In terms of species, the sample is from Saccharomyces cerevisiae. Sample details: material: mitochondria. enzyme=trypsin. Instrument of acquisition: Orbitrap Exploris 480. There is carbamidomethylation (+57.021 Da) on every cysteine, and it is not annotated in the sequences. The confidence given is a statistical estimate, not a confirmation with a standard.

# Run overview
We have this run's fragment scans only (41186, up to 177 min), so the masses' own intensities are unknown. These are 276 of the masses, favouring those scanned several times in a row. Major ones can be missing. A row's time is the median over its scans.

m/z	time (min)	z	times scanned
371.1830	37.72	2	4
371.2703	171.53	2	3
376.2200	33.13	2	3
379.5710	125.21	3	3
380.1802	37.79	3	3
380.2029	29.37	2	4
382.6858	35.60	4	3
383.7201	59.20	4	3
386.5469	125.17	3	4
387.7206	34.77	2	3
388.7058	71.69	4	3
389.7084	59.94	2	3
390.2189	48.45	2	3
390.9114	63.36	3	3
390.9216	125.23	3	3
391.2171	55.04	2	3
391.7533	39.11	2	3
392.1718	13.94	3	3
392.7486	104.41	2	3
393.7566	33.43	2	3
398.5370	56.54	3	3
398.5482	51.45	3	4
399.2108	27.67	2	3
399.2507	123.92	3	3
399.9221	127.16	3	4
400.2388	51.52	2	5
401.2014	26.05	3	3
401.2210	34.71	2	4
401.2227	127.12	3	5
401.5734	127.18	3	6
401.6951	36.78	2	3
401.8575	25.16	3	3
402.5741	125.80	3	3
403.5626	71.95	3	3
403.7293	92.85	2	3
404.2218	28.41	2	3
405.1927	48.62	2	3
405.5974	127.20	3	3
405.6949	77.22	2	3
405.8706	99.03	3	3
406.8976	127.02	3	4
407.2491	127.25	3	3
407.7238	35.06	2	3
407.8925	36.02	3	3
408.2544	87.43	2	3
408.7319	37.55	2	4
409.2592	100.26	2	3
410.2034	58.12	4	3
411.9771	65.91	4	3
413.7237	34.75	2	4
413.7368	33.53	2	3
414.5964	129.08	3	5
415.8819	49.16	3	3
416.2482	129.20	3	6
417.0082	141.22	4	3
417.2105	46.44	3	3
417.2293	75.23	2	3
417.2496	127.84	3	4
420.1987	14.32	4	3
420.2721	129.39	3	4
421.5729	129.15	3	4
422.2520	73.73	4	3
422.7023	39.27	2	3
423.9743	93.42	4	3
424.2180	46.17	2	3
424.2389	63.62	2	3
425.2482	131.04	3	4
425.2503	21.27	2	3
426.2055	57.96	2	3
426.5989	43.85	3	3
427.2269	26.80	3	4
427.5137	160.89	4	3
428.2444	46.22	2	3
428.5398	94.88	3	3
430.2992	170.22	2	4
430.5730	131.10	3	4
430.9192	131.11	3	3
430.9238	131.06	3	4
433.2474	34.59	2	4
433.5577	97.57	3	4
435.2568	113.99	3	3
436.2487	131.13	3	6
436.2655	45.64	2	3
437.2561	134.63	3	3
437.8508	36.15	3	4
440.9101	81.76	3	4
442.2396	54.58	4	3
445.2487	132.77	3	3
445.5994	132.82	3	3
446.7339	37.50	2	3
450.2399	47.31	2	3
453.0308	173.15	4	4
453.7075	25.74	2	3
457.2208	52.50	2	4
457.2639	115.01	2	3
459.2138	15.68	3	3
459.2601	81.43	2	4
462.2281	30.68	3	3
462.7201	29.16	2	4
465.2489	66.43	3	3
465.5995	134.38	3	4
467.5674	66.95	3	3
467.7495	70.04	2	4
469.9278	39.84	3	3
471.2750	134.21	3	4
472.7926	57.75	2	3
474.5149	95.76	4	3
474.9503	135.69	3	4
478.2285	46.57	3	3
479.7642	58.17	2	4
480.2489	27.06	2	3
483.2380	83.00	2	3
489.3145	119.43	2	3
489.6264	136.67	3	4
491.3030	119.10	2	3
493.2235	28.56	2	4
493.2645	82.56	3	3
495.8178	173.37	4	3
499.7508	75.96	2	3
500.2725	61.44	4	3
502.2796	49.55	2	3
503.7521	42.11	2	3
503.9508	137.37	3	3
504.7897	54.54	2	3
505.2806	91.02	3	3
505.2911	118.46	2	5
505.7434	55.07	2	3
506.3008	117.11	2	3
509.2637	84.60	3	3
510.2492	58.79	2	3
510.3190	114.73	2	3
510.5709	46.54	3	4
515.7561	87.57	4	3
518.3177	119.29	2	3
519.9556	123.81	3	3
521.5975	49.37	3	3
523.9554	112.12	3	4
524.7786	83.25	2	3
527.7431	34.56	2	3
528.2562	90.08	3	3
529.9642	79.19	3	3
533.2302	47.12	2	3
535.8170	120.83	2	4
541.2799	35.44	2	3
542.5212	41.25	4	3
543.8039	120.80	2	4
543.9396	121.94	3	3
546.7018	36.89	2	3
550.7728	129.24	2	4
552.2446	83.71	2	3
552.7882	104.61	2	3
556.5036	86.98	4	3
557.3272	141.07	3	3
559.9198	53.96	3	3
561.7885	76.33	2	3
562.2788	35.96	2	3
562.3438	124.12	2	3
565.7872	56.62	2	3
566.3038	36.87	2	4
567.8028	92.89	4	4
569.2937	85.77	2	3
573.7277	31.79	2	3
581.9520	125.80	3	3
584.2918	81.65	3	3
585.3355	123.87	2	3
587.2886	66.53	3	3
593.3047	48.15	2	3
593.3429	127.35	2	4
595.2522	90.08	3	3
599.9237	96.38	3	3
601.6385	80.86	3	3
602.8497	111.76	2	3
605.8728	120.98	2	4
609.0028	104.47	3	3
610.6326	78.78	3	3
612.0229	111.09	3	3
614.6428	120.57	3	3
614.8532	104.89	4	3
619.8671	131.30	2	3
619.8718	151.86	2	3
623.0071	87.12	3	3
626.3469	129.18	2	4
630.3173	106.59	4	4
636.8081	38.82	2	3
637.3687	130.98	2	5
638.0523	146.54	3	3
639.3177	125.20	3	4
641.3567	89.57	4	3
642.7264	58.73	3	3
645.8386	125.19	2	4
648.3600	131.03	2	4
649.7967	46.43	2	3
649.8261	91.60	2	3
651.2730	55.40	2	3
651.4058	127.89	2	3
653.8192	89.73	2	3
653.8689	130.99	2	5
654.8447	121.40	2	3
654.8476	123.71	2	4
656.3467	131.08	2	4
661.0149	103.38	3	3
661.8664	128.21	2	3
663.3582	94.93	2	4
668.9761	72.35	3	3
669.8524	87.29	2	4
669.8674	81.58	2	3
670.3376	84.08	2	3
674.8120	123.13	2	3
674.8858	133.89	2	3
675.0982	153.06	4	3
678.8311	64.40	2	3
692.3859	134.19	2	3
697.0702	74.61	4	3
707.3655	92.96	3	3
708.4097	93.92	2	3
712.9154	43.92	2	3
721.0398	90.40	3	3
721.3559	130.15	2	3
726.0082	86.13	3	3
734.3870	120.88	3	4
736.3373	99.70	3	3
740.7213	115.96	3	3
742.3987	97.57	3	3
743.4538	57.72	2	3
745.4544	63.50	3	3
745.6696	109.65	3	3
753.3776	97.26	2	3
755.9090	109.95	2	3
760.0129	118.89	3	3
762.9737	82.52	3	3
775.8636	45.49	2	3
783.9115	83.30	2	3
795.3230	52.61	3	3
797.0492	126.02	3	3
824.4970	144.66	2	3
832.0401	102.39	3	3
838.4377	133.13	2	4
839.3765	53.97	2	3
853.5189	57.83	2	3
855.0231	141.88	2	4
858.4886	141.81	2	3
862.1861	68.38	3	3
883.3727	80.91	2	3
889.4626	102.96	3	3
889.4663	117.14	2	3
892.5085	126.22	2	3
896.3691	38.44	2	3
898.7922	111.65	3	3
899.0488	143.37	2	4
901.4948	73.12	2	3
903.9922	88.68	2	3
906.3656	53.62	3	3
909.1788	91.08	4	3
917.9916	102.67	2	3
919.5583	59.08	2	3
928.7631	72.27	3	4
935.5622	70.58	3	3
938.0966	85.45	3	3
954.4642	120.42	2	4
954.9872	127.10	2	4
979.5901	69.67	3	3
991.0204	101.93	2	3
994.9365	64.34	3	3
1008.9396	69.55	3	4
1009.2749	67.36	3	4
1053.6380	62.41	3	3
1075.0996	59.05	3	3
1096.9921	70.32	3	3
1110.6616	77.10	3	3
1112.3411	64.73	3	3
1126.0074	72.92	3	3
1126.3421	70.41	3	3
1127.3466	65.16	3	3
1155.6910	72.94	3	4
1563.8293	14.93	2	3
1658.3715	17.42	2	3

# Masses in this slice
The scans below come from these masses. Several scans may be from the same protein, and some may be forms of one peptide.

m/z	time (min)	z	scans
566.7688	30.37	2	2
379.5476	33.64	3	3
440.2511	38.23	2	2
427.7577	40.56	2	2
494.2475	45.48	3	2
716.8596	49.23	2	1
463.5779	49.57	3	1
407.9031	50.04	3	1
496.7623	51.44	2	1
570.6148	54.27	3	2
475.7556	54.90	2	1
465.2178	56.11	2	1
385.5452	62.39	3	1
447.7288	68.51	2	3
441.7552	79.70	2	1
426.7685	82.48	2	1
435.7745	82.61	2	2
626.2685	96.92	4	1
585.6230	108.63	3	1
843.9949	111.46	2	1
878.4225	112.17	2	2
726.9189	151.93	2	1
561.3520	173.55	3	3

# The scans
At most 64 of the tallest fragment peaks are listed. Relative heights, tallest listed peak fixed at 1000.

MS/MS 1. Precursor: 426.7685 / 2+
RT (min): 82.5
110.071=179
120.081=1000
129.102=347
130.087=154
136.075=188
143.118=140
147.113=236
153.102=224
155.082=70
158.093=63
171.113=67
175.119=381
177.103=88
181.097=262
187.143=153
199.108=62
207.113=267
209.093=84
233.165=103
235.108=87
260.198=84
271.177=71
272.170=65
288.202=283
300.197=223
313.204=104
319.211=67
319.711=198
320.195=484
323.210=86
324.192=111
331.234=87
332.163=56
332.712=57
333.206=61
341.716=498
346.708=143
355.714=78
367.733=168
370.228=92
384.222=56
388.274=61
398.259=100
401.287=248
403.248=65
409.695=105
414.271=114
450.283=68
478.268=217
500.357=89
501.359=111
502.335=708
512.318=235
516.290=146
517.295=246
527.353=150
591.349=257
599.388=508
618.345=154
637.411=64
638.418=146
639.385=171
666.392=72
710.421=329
Best match: GLT(-h2o)PTILR
Chance of being right: 90%
Identified fragments: 175.119 y1, 288.202 y2, 401.287 y3, 502.335 y4, 599.388 y5, 300.197 y5^2, 341.716 y6^2, 398.259 y7^2, 171.113 b2, 158.093 y1-NH3, 271.177 y2-NH3, 332.712 y6-H2O^2, 333.206 y6-NH3^2, 153.102 b2-H2O, 143.118 a2

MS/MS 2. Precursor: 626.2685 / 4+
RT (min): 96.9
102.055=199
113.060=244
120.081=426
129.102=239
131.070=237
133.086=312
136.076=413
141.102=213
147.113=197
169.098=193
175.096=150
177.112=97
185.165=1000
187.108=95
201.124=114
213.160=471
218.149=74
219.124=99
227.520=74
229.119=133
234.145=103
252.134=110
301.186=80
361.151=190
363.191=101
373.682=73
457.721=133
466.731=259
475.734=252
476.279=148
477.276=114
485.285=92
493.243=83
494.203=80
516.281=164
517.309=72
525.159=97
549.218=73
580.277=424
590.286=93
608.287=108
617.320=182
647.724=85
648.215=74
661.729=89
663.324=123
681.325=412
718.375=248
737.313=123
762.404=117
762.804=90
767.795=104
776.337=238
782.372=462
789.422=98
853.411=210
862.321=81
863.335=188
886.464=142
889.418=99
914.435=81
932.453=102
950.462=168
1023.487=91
Best match: not identified

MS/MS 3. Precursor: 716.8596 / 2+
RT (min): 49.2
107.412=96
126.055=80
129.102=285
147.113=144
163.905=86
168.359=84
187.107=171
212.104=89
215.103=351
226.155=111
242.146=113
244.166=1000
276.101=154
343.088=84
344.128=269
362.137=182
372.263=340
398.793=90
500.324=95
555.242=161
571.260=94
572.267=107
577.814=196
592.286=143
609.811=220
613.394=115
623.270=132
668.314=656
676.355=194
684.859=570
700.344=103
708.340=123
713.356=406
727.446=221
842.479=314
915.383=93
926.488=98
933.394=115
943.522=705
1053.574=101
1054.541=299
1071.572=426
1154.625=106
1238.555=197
Best match: (fo)-SVM(ox)QTDNLQKPK
Chance of being right: 70%
Competing matches: S(fo)VM(ox)QTDNLQKPK - 15%
The peaks do not settle the modification site.
Identified fragments for the first candidate: 147.113 y1, 244.166 y2, 372.263 y3, 500.324 y4, 613.394 y5, 727.446 y6, 842.479 y7, 943.522 y8, 1071.572 y9, 609.811 y10^2, 215.103 b2, 362.137 b3, 933.394 b8, 129.102 y1-H2O, 226.155 y2-H2O, 926.488 y8-NH3, 1053.574 y9-H2O, 1054.541 y9-NH3, 577.814 y10-CH4SO^2, 344.128 b3-H2O, 915.383 b8-H2O, 187.107 a2, 684.859 precursor-CH4SO^2, 708.340 precursor-NH3^2, 276.101 internal M(ox)Q

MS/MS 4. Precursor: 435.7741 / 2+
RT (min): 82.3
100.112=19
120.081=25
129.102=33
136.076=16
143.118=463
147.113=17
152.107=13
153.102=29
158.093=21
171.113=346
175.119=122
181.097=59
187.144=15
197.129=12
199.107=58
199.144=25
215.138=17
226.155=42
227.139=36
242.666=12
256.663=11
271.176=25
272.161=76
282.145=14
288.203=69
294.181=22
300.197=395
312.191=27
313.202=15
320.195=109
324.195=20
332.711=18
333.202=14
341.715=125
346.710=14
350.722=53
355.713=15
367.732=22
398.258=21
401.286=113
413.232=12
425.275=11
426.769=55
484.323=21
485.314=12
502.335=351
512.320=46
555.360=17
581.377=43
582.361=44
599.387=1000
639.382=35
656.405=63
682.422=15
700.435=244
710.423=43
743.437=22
Against scan 1, this peptide measures about 18.01 Da heavier. Shared peaks include scan 1's b2, y1, y2, y3, y4, y5 and y5^2. Shifted by that mass, divided by the ion's charge: scan 1's y6^2 to 350.722.
Best match: GLTPTILR
Chance of being right: 99%
Identified fragments: 175.119 y1, 288.203 y2, 401.286 y3, 502.335 y4, 599.387 y5, 300.197 y5^2, 700.435 y6, 350.722 y6^2, 171.113 b2, 272.161 b3, 158.093 y1-NH3, 271.176 y2-NH3, 484.323 y4-H2O, 242.666 y4-H2O^2, 581.377 y5-H2O, 582.361 y5-NH3, 682.422 y6-H2O, 341.715 y6-H2O^2, 398.258 y7-H2O^2, 153.102 b2-H2O, 143.118 a2, 426.769 precursor-H2O^2, 181.097 internal TP-H2O, 187.144 internal LT-CO, 197.129 internal LT-H2O, 199.107 internal TP, 215.138 internal LT, 294.181 internal LTP-H2O, 312.191 internal LTP, 425.275 internal PTIL

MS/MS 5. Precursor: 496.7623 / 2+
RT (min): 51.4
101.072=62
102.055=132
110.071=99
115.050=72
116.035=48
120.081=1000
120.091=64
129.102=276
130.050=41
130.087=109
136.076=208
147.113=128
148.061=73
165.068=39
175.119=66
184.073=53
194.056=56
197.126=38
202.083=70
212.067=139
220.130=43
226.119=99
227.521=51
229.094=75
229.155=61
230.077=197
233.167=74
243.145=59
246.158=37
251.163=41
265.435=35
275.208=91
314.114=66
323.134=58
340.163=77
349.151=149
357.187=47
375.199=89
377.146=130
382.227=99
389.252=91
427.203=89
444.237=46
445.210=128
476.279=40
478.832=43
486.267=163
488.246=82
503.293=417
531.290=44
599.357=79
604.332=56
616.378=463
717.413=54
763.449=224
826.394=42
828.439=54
Best match: (fo)-SNFINNKK
Chance of being right: 90%
Identified fragments: 147.113 y1, 275.208 y2, 389.252 y3, 503.293 y4, 616.378 y5, 763.449 y6, 382.227 y6^2, 116.035 b1, 230.077 b2, 377.146 b3, 129.102 y1-H2O, 130.087 y1-NH3, 486.267 y4-NH3, 599.357 y5-NH3, 212.067 b2-H2O, 202.083 a2, 349.151 a3, 488.246 precursor-NH3^2, 229.094 internal NN, 243.145 internal NK, 357.187 internal NNK, 120.081 Imm-F

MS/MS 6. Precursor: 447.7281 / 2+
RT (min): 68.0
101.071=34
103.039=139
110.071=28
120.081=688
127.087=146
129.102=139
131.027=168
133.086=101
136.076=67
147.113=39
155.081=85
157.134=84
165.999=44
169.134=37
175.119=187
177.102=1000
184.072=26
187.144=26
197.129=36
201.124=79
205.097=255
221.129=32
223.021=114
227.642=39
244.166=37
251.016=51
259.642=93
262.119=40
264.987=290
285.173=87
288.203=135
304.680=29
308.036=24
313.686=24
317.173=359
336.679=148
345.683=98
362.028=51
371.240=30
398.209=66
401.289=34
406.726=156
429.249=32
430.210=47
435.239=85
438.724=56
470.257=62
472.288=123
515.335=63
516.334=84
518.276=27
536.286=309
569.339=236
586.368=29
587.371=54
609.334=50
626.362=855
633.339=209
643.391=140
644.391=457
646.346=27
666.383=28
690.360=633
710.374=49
Best match: GFGPTM(ox)LR
Chance of being right: 99%
Identified fragments: 175.119 y1, 288.203 y2, 435.239 y3, 536.286 y4, 633.339 y5, 317.173 y5^2, 690.360 y6, 345.683 y6^2, 205.097 b2, 262.119 b3, 371.240 y3-CH4SO, 472.288 y4-CH4SO, 518.276 y4-H2O, 259.642 y4-H2O^2, 569.339 y5-CH4SO, 285.173 y5-CH4SO^2, 626.362 y6-CH4SO, 313.686 y6-CH4SO^2, 336.679 y6-H2O^2, 177.102 a2, 438.724 precursor-H2O^2, 127.087 internal GP-CO, 155.081 internal GP, 120.081 Imm-F

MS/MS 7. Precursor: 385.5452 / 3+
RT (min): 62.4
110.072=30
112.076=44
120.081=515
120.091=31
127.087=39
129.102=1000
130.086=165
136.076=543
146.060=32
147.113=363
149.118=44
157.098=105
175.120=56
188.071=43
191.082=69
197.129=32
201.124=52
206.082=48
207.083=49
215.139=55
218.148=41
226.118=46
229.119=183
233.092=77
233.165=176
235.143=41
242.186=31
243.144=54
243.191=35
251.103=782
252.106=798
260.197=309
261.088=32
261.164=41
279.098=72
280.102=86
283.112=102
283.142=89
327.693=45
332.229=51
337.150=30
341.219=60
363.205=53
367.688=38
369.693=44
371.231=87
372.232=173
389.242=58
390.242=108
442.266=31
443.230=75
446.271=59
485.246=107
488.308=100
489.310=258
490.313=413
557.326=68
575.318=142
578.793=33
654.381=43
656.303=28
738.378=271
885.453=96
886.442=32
Best match: GVIFYENKGK
Chance of being right: 99%
Identified fragments: 147.113 y1, 332.229 y3, 446.271 y4, 575.318 y5, 738.378 y6, 369.693 y6^2, 885.453 y7, 443.230 y7^2, 157.098 b2, 130.086 y1-NH3, 129.102 a2, 242.186 a3, 120.081 Imm-F, 136.076 Imm-Y

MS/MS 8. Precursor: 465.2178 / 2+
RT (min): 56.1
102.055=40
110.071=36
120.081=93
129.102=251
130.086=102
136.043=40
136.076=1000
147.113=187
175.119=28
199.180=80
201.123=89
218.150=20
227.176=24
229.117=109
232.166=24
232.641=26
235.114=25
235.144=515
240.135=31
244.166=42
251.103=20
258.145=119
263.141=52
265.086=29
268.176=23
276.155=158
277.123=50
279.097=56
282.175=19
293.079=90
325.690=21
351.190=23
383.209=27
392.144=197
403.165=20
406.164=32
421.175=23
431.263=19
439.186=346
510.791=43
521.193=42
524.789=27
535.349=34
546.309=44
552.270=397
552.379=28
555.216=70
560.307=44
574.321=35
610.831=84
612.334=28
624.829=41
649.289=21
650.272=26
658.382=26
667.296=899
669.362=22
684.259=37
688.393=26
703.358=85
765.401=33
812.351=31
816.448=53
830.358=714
Best match: VYDLM(diox)EK
Chance of being right: 90%
Identified fragments: 147.113 y1, 276.155 y2, 439.186 y3, 552.270 y4, 667.296 y5, 830.358 y6, 263.141 b2, 129.102 y1-H2O, 130.086 y1-NH3, 258.145 y2-H2O, 421.175 y3-H2O, 649.289 y5-H2O, 650.272 y5-NH3, 812.351 y6-H2O, 235.144 a2, 201.123 internal DL-CO, 229.117 internal DL, 251.103 internal YD-CO, 265.086 internal M(diox)E-CO, 277.123 internal LM(diox), 279.097 internal YD, 293.079 internal M(diox)E, 406.164 internal LM(diox)E, 521.193 internal DLM(diox)E, 102.055 Imm-E, 136.076 Imm-Y

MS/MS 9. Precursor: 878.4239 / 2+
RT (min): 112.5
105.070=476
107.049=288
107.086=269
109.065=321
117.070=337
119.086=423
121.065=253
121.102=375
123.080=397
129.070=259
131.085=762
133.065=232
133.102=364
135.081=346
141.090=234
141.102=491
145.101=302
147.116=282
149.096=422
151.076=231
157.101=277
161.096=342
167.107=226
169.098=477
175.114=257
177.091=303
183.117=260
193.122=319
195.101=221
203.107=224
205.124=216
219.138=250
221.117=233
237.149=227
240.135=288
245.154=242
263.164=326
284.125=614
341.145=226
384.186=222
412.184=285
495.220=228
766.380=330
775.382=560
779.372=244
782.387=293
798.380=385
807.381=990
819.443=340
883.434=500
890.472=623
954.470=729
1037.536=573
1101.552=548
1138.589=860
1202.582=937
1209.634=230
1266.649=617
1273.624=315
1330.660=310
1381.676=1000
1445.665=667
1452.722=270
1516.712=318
Best match: AAPAN(deam)GATFATFELAM(ox)R
Chance of being right: 99%
Identified fragments: 782.387 y6, 883.434 y7, 954.470 y8, 1101.552 y9, 1202.582 y10, 1273.624 y11, 1330.660 y12, 1445.665 y13, 1516.712 y14, 807.381 y15^2, 240.135 b3, 890.472 y8-CH4SO, 1037.536 y9-CH4SO, 1138.589 y10-CH4SO, 1209.634 y11-CH4SO, 1266.649 y12-CH4SO, 1381.676 y13-CH4SO, 775.382 y15-CH4SO^2, 798.380 y15-H2O^2, 284.125 internal PAN(deam), 341.145 internal PAN(deam)G, 412.184 internal PAN(deam)GA

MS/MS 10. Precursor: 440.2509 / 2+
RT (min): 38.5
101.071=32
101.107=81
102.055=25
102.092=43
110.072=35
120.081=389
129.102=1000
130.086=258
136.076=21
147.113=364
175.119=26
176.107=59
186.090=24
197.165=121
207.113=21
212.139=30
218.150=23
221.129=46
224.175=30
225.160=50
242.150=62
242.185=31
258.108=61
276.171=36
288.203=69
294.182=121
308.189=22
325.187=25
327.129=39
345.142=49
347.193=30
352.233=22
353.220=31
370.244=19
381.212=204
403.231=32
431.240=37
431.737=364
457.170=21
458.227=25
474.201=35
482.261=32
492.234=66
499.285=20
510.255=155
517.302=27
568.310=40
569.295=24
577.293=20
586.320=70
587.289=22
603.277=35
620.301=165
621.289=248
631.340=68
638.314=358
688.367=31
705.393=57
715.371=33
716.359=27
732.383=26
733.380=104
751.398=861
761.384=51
Best match: KLQESFK
Chance of being right: 99%
Identified fragments: 147.113 y1, 294.182 y2, 381.212 y3, 510.255 y4, 638.314 y5, 751.398 y6, 242.185 b2, 370.244 b3, 499.285 b4, 586.320 b5, 733.380 b6, 129.102 y1-H2O, 130.086 y1-NH3, 276.171 y2-H2O, 620.301 y5-H2O, 621.289 y5-NH3, 224.175 b2-H2O, 225.160 b2-NH3, 352.233 b3-H2O, 353.220 b3-NH3, 482.261 b4-NH3, 568.310 b5-H2O, 569.295 b5-NH3, 715.371 b6-H2O, 716.359 b6-NH3, 101.107 a1, 705.393 a6, 431.240 precursor-H2O^2, 431.737 precursor-NH3^2, 242.150 internal LQ, 258.108 internal QE, 327.129 internal QES-H2O, 345.142 internal QES, 458.227 internal LQES, 101.071 Imm-Q, 102.055 Imm-E, 120.081 Imm-F

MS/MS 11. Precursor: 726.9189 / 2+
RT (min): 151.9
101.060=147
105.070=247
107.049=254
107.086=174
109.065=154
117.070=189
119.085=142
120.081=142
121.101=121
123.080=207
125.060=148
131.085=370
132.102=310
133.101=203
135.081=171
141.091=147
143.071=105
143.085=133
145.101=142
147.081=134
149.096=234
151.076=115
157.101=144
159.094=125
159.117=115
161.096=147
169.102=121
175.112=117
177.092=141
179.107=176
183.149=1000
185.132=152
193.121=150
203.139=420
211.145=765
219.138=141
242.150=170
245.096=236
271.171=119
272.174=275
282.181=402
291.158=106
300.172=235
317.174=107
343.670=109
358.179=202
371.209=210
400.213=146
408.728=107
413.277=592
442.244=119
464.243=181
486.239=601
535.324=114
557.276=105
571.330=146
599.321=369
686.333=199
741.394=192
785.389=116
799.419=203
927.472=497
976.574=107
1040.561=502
Best match: WLAAPM(ox)LQIPIAL
Chance of being right: 98%
Identified fragments: 132.102 y1, 203.139 y2, 413.277 y4, 300.172 b2, 371.209 b3, 442.244 b4, 686.333 b6, 799.419 b7, 927.472 b8, 1040.561 b9, 272.174 a2, 282.181 internal PIA, 358.179 internal PM(ox)L, 486.239 internal PM(ox)LQ, 599.321 internal PM(ox)LQI, 159.094 Imm-W

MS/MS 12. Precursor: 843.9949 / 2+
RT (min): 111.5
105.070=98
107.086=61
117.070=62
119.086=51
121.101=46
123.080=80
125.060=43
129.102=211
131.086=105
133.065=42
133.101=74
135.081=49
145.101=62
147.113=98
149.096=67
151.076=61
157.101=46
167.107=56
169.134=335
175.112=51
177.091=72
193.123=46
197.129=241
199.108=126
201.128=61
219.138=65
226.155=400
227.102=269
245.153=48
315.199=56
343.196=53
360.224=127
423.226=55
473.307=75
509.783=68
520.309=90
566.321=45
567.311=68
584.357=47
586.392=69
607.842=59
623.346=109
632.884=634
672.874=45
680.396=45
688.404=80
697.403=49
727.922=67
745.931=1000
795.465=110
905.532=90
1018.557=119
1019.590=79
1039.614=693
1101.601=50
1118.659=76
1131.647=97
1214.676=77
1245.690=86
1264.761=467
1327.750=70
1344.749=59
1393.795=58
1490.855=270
Best match: PVPEPKPNEILINVK
Chance of being right: 99%
Identified fragments: 147.113 y1, 360.224 y3, 473.307 y4, 586.392 y5, 1039.614 y9, 520.309 y9^2, 584.357 y10^2, 1264.761 y11, 632.884 y11^2, 1393.795 y12, 697.403 y12^2, 1490.855 y13, 745.931 y13^2, 795.465 y14^2, 197.129 b2, 423.226 b4, 1101.601 b10, 1214.676 b11, 607.842 b11^2, 1327.750 b12, 129.102 y1-H2O, 343.196 y3-NH3, 688.404 y12-H2O^2, 169.134 a2, 199.108 internal PE-CO, 226.155 internal PK, 227.102 internal PE, 567.311 internal PNEIL, 680.396 internal PNEILI

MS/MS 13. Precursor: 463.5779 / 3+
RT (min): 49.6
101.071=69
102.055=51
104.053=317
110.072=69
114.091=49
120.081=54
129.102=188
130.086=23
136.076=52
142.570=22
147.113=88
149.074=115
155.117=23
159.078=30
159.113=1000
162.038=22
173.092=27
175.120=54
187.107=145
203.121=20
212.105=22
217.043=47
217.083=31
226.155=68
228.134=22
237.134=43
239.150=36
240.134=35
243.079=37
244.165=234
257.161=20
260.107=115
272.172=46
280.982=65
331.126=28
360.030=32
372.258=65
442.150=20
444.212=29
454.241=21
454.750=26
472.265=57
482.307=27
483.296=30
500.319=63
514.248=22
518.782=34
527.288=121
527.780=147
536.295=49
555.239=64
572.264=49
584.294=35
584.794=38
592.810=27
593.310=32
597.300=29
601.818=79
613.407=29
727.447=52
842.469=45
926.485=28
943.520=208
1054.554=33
Best match: SVMQTDNLQKPK
Chance of being right: 99%
Identified fragments: 147.113 y1, 244.165 y2, 372.258 y3, 500.319 y4, 613.407 y5, 727.447 y6, 842.469 y7, 943.520 y8, 472.265 y8^2, 536.295 y9^2, 601.818 y10^2, 187.107 b2, 129.102 y1-H2O, 130.086 y1-NH3, 226.155 y2-H2O, 482.307 y4-H2O, 483.296 y4-NH3, 926.485 y8-NH3, 1054.554 y9-NH3, 527.288 y9-H2O^2, 527.780 y9-NH3^2, 592.810 y10-H2O^2, 159.113 a2, 217.083 internal TD, 228.134 internal NL, 257.161 internal QK, 260.107 internal MQ, 331.126 internal TDN, 444.212 internal TDNL, 101.071 Imm-Q, 104.053 Imm-M, 593.310 y10-H2O^2+i

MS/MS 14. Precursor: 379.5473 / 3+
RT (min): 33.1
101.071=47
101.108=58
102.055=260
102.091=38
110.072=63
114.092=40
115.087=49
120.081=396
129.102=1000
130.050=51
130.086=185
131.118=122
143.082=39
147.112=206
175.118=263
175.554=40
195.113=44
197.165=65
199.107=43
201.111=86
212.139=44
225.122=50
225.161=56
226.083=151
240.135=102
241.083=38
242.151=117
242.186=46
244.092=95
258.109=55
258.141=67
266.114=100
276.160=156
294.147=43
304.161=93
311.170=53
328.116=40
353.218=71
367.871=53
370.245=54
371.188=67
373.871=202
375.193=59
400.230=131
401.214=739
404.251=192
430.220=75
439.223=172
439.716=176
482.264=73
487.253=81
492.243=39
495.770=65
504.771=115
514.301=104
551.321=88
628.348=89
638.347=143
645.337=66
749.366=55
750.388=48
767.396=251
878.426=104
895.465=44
Relative to scan 10, the neutral mass is about 257.13 Da heavier. The peaks in common include scan 10's b2, b3 and y1. Moved by the same mass: that scan's y2 to 551.321 (y4 here), y3 to 638.347 (y5 here), y4 to 767.396 (y6 here), y5 to 895.465 (y7 here).
Best match: KLQESFKEK
Chance of being right: 99%
Identified fragments: 147.112 y1, 276.160 y2, 404.251 y3, 551.321 y4, 638.347 y5, 767.396 y6, 895.465 y7, 504.771 y8^2, 242.186 b2, 370.245 b3, 495.770 b8^2, 129.102 y1-H2O, 130.086 y1-NH3, 258.141 y2-H2O, 311.170 y5-NH3^2, 375.193 y6-H2O^2, 878.426 y7-NH3, 439.223 y7-H2O^2, 439.716 y7-NH3^2, 225.161 b2-NH3, 353.218 b3-NH3, 482.264 b4-NH3, 487.253 b8-NH3^2, 101.108 a1, 373.871 precursor-NH3^3, 242.151 internal LQ, 258.109 internal QE, 492.243 internal ESFK, 101.071 Imm-Q, 102.055 Imm-E, 120.081 Imm-F

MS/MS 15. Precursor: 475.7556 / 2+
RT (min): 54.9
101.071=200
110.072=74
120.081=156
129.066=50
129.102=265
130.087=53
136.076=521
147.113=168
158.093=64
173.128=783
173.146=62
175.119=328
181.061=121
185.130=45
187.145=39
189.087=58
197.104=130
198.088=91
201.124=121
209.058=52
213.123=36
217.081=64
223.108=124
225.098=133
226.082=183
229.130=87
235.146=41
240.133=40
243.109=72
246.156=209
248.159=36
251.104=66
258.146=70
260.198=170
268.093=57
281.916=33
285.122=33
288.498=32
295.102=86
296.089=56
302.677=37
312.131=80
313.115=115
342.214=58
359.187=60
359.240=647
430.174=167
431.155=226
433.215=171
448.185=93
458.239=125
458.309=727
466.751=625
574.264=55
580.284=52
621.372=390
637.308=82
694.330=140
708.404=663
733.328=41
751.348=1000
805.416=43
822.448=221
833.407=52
Best match: QNSYVLAR
Chance of being right: 99%
Identified fragments: 175.119 y1, 246.156 y2, 359.240 y3, 458.309 y4, 621.372 y5, 708.404 y6, 822.448 y7, 243.109 b2, 158.093 y1-NH3, 229.130 y2-NH3, 342.214 y3-NH3, 302.677 y5-NH3^2, 805.416 y7-NH3, 225.098 b2-H2O, 226.082 b2-NH3, 312.131 b3-H2O, 313.115 b3-NH3, 574.264 b5-H2O, 101.071 a1, 466.751 precursor-H2O^2, 185.130 internal LA, 223.108 internal SY-CO, 251.104 internal SY, 136.076 Imm-Y

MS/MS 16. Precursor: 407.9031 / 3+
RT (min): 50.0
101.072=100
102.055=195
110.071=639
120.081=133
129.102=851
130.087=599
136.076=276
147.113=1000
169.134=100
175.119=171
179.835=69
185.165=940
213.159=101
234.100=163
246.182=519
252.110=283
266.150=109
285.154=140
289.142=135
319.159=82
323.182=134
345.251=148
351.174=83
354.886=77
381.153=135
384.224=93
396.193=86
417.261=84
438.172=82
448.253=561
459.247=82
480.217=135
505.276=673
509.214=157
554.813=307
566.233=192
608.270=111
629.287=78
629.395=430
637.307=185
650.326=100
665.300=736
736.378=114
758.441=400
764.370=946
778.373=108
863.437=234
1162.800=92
Best match: LVGGHEGAGVVVK
Chance of being right: 99%
Identified fragments: 147.113 y1, 246.182 y2, 345.251 y3, 629.395 y7, 758.441 y8, 448.253 y9^2, 505.276 y11^2, 554.813 y12^2, 213.159 b2, 650.326 b7, 778.373 b9, 129.102 y1-H2O, 130.087 y1-NH3, 185.165 a2, 252.110 internal GGH, 285.154 internal GAGV, 381.153 internal GGHE, 102.055 Imm-E, 110.071 Imm-H

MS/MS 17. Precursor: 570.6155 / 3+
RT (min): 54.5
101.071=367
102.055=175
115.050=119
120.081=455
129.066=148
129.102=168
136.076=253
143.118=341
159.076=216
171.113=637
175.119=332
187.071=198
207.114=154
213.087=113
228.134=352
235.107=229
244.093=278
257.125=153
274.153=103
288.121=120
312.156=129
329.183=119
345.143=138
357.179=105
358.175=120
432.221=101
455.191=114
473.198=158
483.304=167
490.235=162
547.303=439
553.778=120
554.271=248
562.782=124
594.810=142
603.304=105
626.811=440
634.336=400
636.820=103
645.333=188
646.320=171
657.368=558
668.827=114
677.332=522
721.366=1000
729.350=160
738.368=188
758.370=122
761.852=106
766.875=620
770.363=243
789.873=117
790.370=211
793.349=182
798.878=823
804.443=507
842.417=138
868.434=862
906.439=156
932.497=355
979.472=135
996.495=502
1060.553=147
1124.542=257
Best match: LGGETGAQQFSSPM(ox)KR
Chance of being right: 99%
Identified fragments: 175.119 y1, 547.303 y4, 274.153 y4^2, 634.336 y5, 721.366 y6, 868.434 y7, 996.495 y8, 1124.542 y9, 562.782 y9^2, 626.811 y11^2, 677.332 y12^2, 770.363 y14^2, 798.878 y15^2, 171.113 b2, 228.134 b3, 357.179 b4, 483.304 y4-CH4SO, 657.368 y6-CH4SO, 804.443 y7-CH4SO, 932.497 y8-CH4SO, 979.472 y8-NH3, 490.235 y8-NH3^2, 1060.553 y9-CH4SO, 553.778 y9-H2O^2, 554.271 y9-NH3^2, 594.810 y11-CH4SO^2, 645.333 y12-CH4SO^2, 668.827 y12-NH3^2, 738.368 y14-CH4SO^2, 761.852 y14-NH3^2, 766.875 y15-CH4SO^2, 789.873 y15-H2O^2, 790.370 y15-NH3^2, 143.118 a2, 329.183 a4, 115.050 internal GG, 129.066 internal GA, 159.076 internal TG, 187.071 internal GE, 244.093 internal GGE, 257.125 internal QQ, 288.121 internal GET, 345.143 internal GGET, 358.175 internal TGAQ, 101.071 Imm-Q, 102.055 Imm-E, 120.081 Imm-F
Likely co-fragmented peptide: YAIM(ox)DVNGNK/2 at m/z 570.77, with 235.107 b2, 432.221 y4, 646.320 y6, 793.349 y7, 906.439 y8

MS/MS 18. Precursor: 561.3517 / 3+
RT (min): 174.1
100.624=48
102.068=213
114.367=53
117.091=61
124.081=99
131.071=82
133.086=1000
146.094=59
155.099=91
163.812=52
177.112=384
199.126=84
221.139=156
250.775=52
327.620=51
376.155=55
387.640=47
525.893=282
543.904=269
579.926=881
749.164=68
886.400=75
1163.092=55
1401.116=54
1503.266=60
Best match: unidentified

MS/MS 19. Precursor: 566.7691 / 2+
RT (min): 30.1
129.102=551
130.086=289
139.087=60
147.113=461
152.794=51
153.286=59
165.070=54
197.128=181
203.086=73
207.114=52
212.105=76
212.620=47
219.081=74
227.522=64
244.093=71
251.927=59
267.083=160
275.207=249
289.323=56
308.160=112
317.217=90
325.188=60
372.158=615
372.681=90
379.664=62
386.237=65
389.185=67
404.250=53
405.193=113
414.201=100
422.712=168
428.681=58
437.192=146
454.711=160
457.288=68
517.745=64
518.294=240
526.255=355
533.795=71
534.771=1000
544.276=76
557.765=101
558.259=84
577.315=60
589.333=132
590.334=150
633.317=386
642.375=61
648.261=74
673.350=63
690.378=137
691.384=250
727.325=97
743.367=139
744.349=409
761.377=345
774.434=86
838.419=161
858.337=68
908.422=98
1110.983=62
Best match: (pyro)-QLM(ox)QDNEKK
Chance of being right: 99%
Identified fragments: 147.113 y1, 275.207 y2, 404.250 y3, 518.294 y4, 633.317 y5, 761.377 y6, 908.422 y7, 454.711 y7^2, 372.158 b3, 858.337 b7, 129.102 y1-H2O, 130.086 y1-NH3, 386.237 y3-H2O, 308.160 y5-H2O^2, 743.367 y6-H2O, 744.349 y6-NH3, 372.681 y6-NH3^2, 422.712 y7-CH4SO^2, 207.114 b2-H2O, 197.128 a2, 534.771 precursor-CH4SO^2, 557.765 precursor-H2O^2, 558.259 precursor-NH3^2, 244.093 internal QD, 389.185 internal LM(ox)Q

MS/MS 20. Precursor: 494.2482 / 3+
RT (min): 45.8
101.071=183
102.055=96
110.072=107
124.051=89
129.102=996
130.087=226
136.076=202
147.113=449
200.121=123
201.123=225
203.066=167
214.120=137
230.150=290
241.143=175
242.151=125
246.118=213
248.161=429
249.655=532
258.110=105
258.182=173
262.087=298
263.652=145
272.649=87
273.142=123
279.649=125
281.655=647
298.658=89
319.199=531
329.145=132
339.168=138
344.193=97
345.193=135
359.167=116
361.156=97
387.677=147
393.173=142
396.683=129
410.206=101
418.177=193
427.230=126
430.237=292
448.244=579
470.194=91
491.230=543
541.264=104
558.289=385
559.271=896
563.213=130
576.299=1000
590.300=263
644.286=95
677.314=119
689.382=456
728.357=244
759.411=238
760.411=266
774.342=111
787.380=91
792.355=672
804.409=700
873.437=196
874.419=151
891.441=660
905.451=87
Best match: TKNM(ox)VSDIQEATK
Chance of being right: 99%
Identified fragments: 147.113 y1, 248.161 y2, 319.199 y3, 448.244 y4, 576.299 y5, 689.382 y6, 345.193 y6^2, 804.409 y7, 891.441 y8, 230.150 b2, 344.193 b3, 491.230 b4, 246.118 b4^2, 590.300 b5, 339.168 b6^2, 792.355 b7, 396.683 b7^2, 129.102 y1-H2O, 130.087 y1-NH3, 558.289 y5-H2O, 559.271 y5-NH3, 279.649 y5-H2O^2, 787.380 y7-NH3, 873.437 y8-H2O, 874.419 y8-NH3, 427.230 b4-CH4SO, 728.357 b7-CH4SO, 774.342 b7-H2O, 387.677 b7-H2O^2, 203.066 internal SD, 242.151 internal IQ, 258.110 internal QE, 262.087 internal NM(ox), 329.145 internal QEA, 361.156 internal NM(ox)V, 101.071 Imm-Q, 102.055 Imm-E

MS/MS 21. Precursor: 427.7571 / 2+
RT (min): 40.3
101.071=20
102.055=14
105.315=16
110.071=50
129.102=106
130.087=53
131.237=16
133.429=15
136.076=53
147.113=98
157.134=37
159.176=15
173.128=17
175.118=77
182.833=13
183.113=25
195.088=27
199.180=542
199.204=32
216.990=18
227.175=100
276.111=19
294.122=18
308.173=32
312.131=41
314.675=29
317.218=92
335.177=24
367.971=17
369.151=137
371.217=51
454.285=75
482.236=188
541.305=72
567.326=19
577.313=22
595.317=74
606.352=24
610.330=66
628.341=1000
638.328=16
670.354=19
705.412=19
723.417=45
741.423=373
Best match: LLSSHGIK
Chance of being right: 99%
Identified fragments: 147.113 y1, 317.218 y3, 541.305 y5, 628.341 y6, 314.675 y6^2, 741.423 y7, 371.217 y7^2, 227.175 b2, 595.317 b6, 129.102 y1-H2O, 130.087 y1-NH3, 610.330 y6-H2O, 723.417 y7-H2O, 577.313 b6-H2O, 199.180 a2, 567.326 a6, 195.088 internal HG, 294.122 internal SSH-H2O, 308.173 internal HGI, 312.131 internal SSH, 369.151 internal SSHG, 110.071 Imm-H

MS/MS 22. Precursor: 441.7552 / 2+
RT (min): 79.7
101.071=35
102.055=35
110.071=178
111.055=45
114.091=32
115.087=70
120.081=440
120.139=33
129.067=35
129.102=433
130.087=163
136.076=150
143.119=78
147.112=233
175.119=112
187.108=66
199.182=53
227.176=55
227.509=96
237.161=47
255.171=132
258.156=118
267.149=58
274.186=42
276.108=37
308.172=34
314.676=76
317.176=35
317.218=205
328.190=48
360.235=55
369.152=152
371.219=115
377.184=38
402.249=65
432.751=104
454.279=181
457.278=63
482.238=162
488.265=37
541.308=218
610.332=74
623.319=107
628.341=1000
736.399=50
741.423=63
Compared with scan 21, this peptide measures about 28.00 Da heavier. The peaks in common include scan 21's y1, y3, y5, y6, y6^2, y7 and y7^2. Moved by the same mass: that scan's b2 to 255.171, b6 to 623.319.
Best match: (fo)-LLSSHGIK
Chance of being right: 80%
Identified fragments: 147.112 y1, 317.218 y3, 454.279 y4, 541.308 y5, 628.341 y6, 314.676 y6^2, 741.423 y7, 371.219 y7^2, 255.171 b2, 623.319 b6, 736.399 b7, 129.102 y1-H2O, 130.087 y1-NH3, 610.332 y6-H2O, 237.161 b2-H2O, 114.091 a1, 227.176 a2, 432.751 precursor-H2O^2, 308.172 internal HGI, 369.152 internal SSHG, 110.071 Imm-H

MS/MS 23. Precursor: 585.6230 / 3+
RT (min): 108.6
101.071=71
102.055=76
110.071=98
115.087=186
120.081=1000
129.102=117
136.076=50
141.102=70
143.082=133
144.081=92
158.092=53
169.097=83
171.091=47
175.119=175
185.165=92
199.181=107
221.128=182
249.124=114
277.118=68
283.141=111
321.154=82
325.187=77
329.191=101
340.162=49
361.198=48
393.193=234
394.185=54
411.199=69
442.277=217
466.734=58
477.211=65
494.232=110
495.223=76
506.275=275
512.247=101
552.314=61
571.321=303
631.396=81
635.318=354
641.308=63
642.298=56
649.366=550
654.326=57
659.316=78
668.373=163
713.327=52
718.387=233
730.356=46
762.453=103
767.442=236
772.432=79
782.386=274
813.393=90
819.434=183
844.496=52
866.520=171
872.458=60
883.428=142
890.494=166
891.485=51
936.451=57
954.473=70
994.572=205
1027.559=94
Against scan 9, this peptide measures about 0.99 Da lighter. The peaks in common include that scan's y6, y7 and y8.
Best match: AAPANGATFATFELAM(ox)R
Chance of being right: 99%
Identified fragments: 175.119 y1, 393.193 y3, 506.275 y4, 635.318 y5, 782.386 y6, 883.428 y7, 954.473 y8, 143.082 b2, 654.326 b8, 158.092 y1-NH3, 329.191 y3-CH4SO, 442.277 y4-CH4SO, 571.321 y5-CH4SO, 718.387 y6-CH4SO, 819.434 y7-CH4SO, 936.451 y8-H2O, 115.087 a2, 283.141 internal PAN, 340.162 internal PANG, 411.199 internal PANGA, 512.247 internal PANGAT, 102.055 Imm-E, 120.081 Imm-F

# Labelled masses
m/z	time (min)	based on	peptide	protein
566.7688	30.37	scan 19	(pyro)-QLM(ox)QDNEKK	OXA1
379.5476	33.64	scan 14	KLQESFKEK	OXA1
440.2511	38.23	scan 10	KLQESFK	OXA1
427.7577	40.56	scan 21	LLSSHGIK	OXA1
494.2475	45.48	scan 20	TKNM(ox)VSDIQEATK	ADH3
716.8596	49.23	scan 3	(fo)-SVM(ox)QTDNLQKPK (site uncertain)	YMC1
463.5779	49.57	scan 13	SVMQTDNLQKPK	YMC1
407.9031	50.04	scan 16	LVGGHEGAGVVVK	ADH3
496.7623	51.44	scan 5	(fo)-SNFINNKK	OXA1
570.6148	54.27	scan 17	LGGETGAQQFSSPM(ox)KR	OXA1
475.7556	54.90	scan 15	QNSYVLAR	ADY2
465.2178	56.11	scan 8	VYDLM(diox)EK	ADH3
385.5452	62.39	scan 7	GVIFYENKGK	ADH3
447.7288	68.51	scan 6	GFGPTM(ox)LR	YMC1
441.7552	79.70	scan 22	(fo)-LLSSHGIK (uncertain)	OXA1, if the peptide is right
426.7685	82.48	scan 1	GLT(-h2o)PTILR	YMC1
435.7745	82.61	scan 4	GLTPTILR	YMC1
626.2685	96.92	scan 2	not assigned	-
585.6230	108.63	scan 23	AAPANGATFATFELAM(ox)R	YMC1
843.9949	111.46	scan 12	PVPEPKPNEILINVK	ADH3
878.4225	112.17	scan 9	AAPAN(deam)GATFATFELAM(ox)R	YMC1
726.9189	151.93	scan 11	WLAAPM(ox)LQIPIAL	OXA1
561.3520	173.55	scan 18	not assigned	-

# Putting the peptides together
- Scans 1, 3, 4, 6, 9, 13 and 23: 4 peptides of Mitochondrial glycine transporter YMC1 (YMC1, P32331). These scans cover residues 179-186, 245-256 and 280-304 of its 307 residues.
- Scans 5, 10, 11, 14, 17, 19 and 21: 7 peptides of Mitochondrial inner membrane protein OXA1 (OXA1, P39952). These scans cover residues 190-197, 200-212, 263-278, 367-383 and 395-402 of its 402 residues. Scan 22 may belong here too.
- Scans 7, 8, 12, 16 and 20: 5 peptides of Alcohol dehydrogenase 3, mitochondrial (ADH3, P07246). These scans cover residues 36-45, 52-66, 90-102, 252-264 and 356-362 of its 375 residues.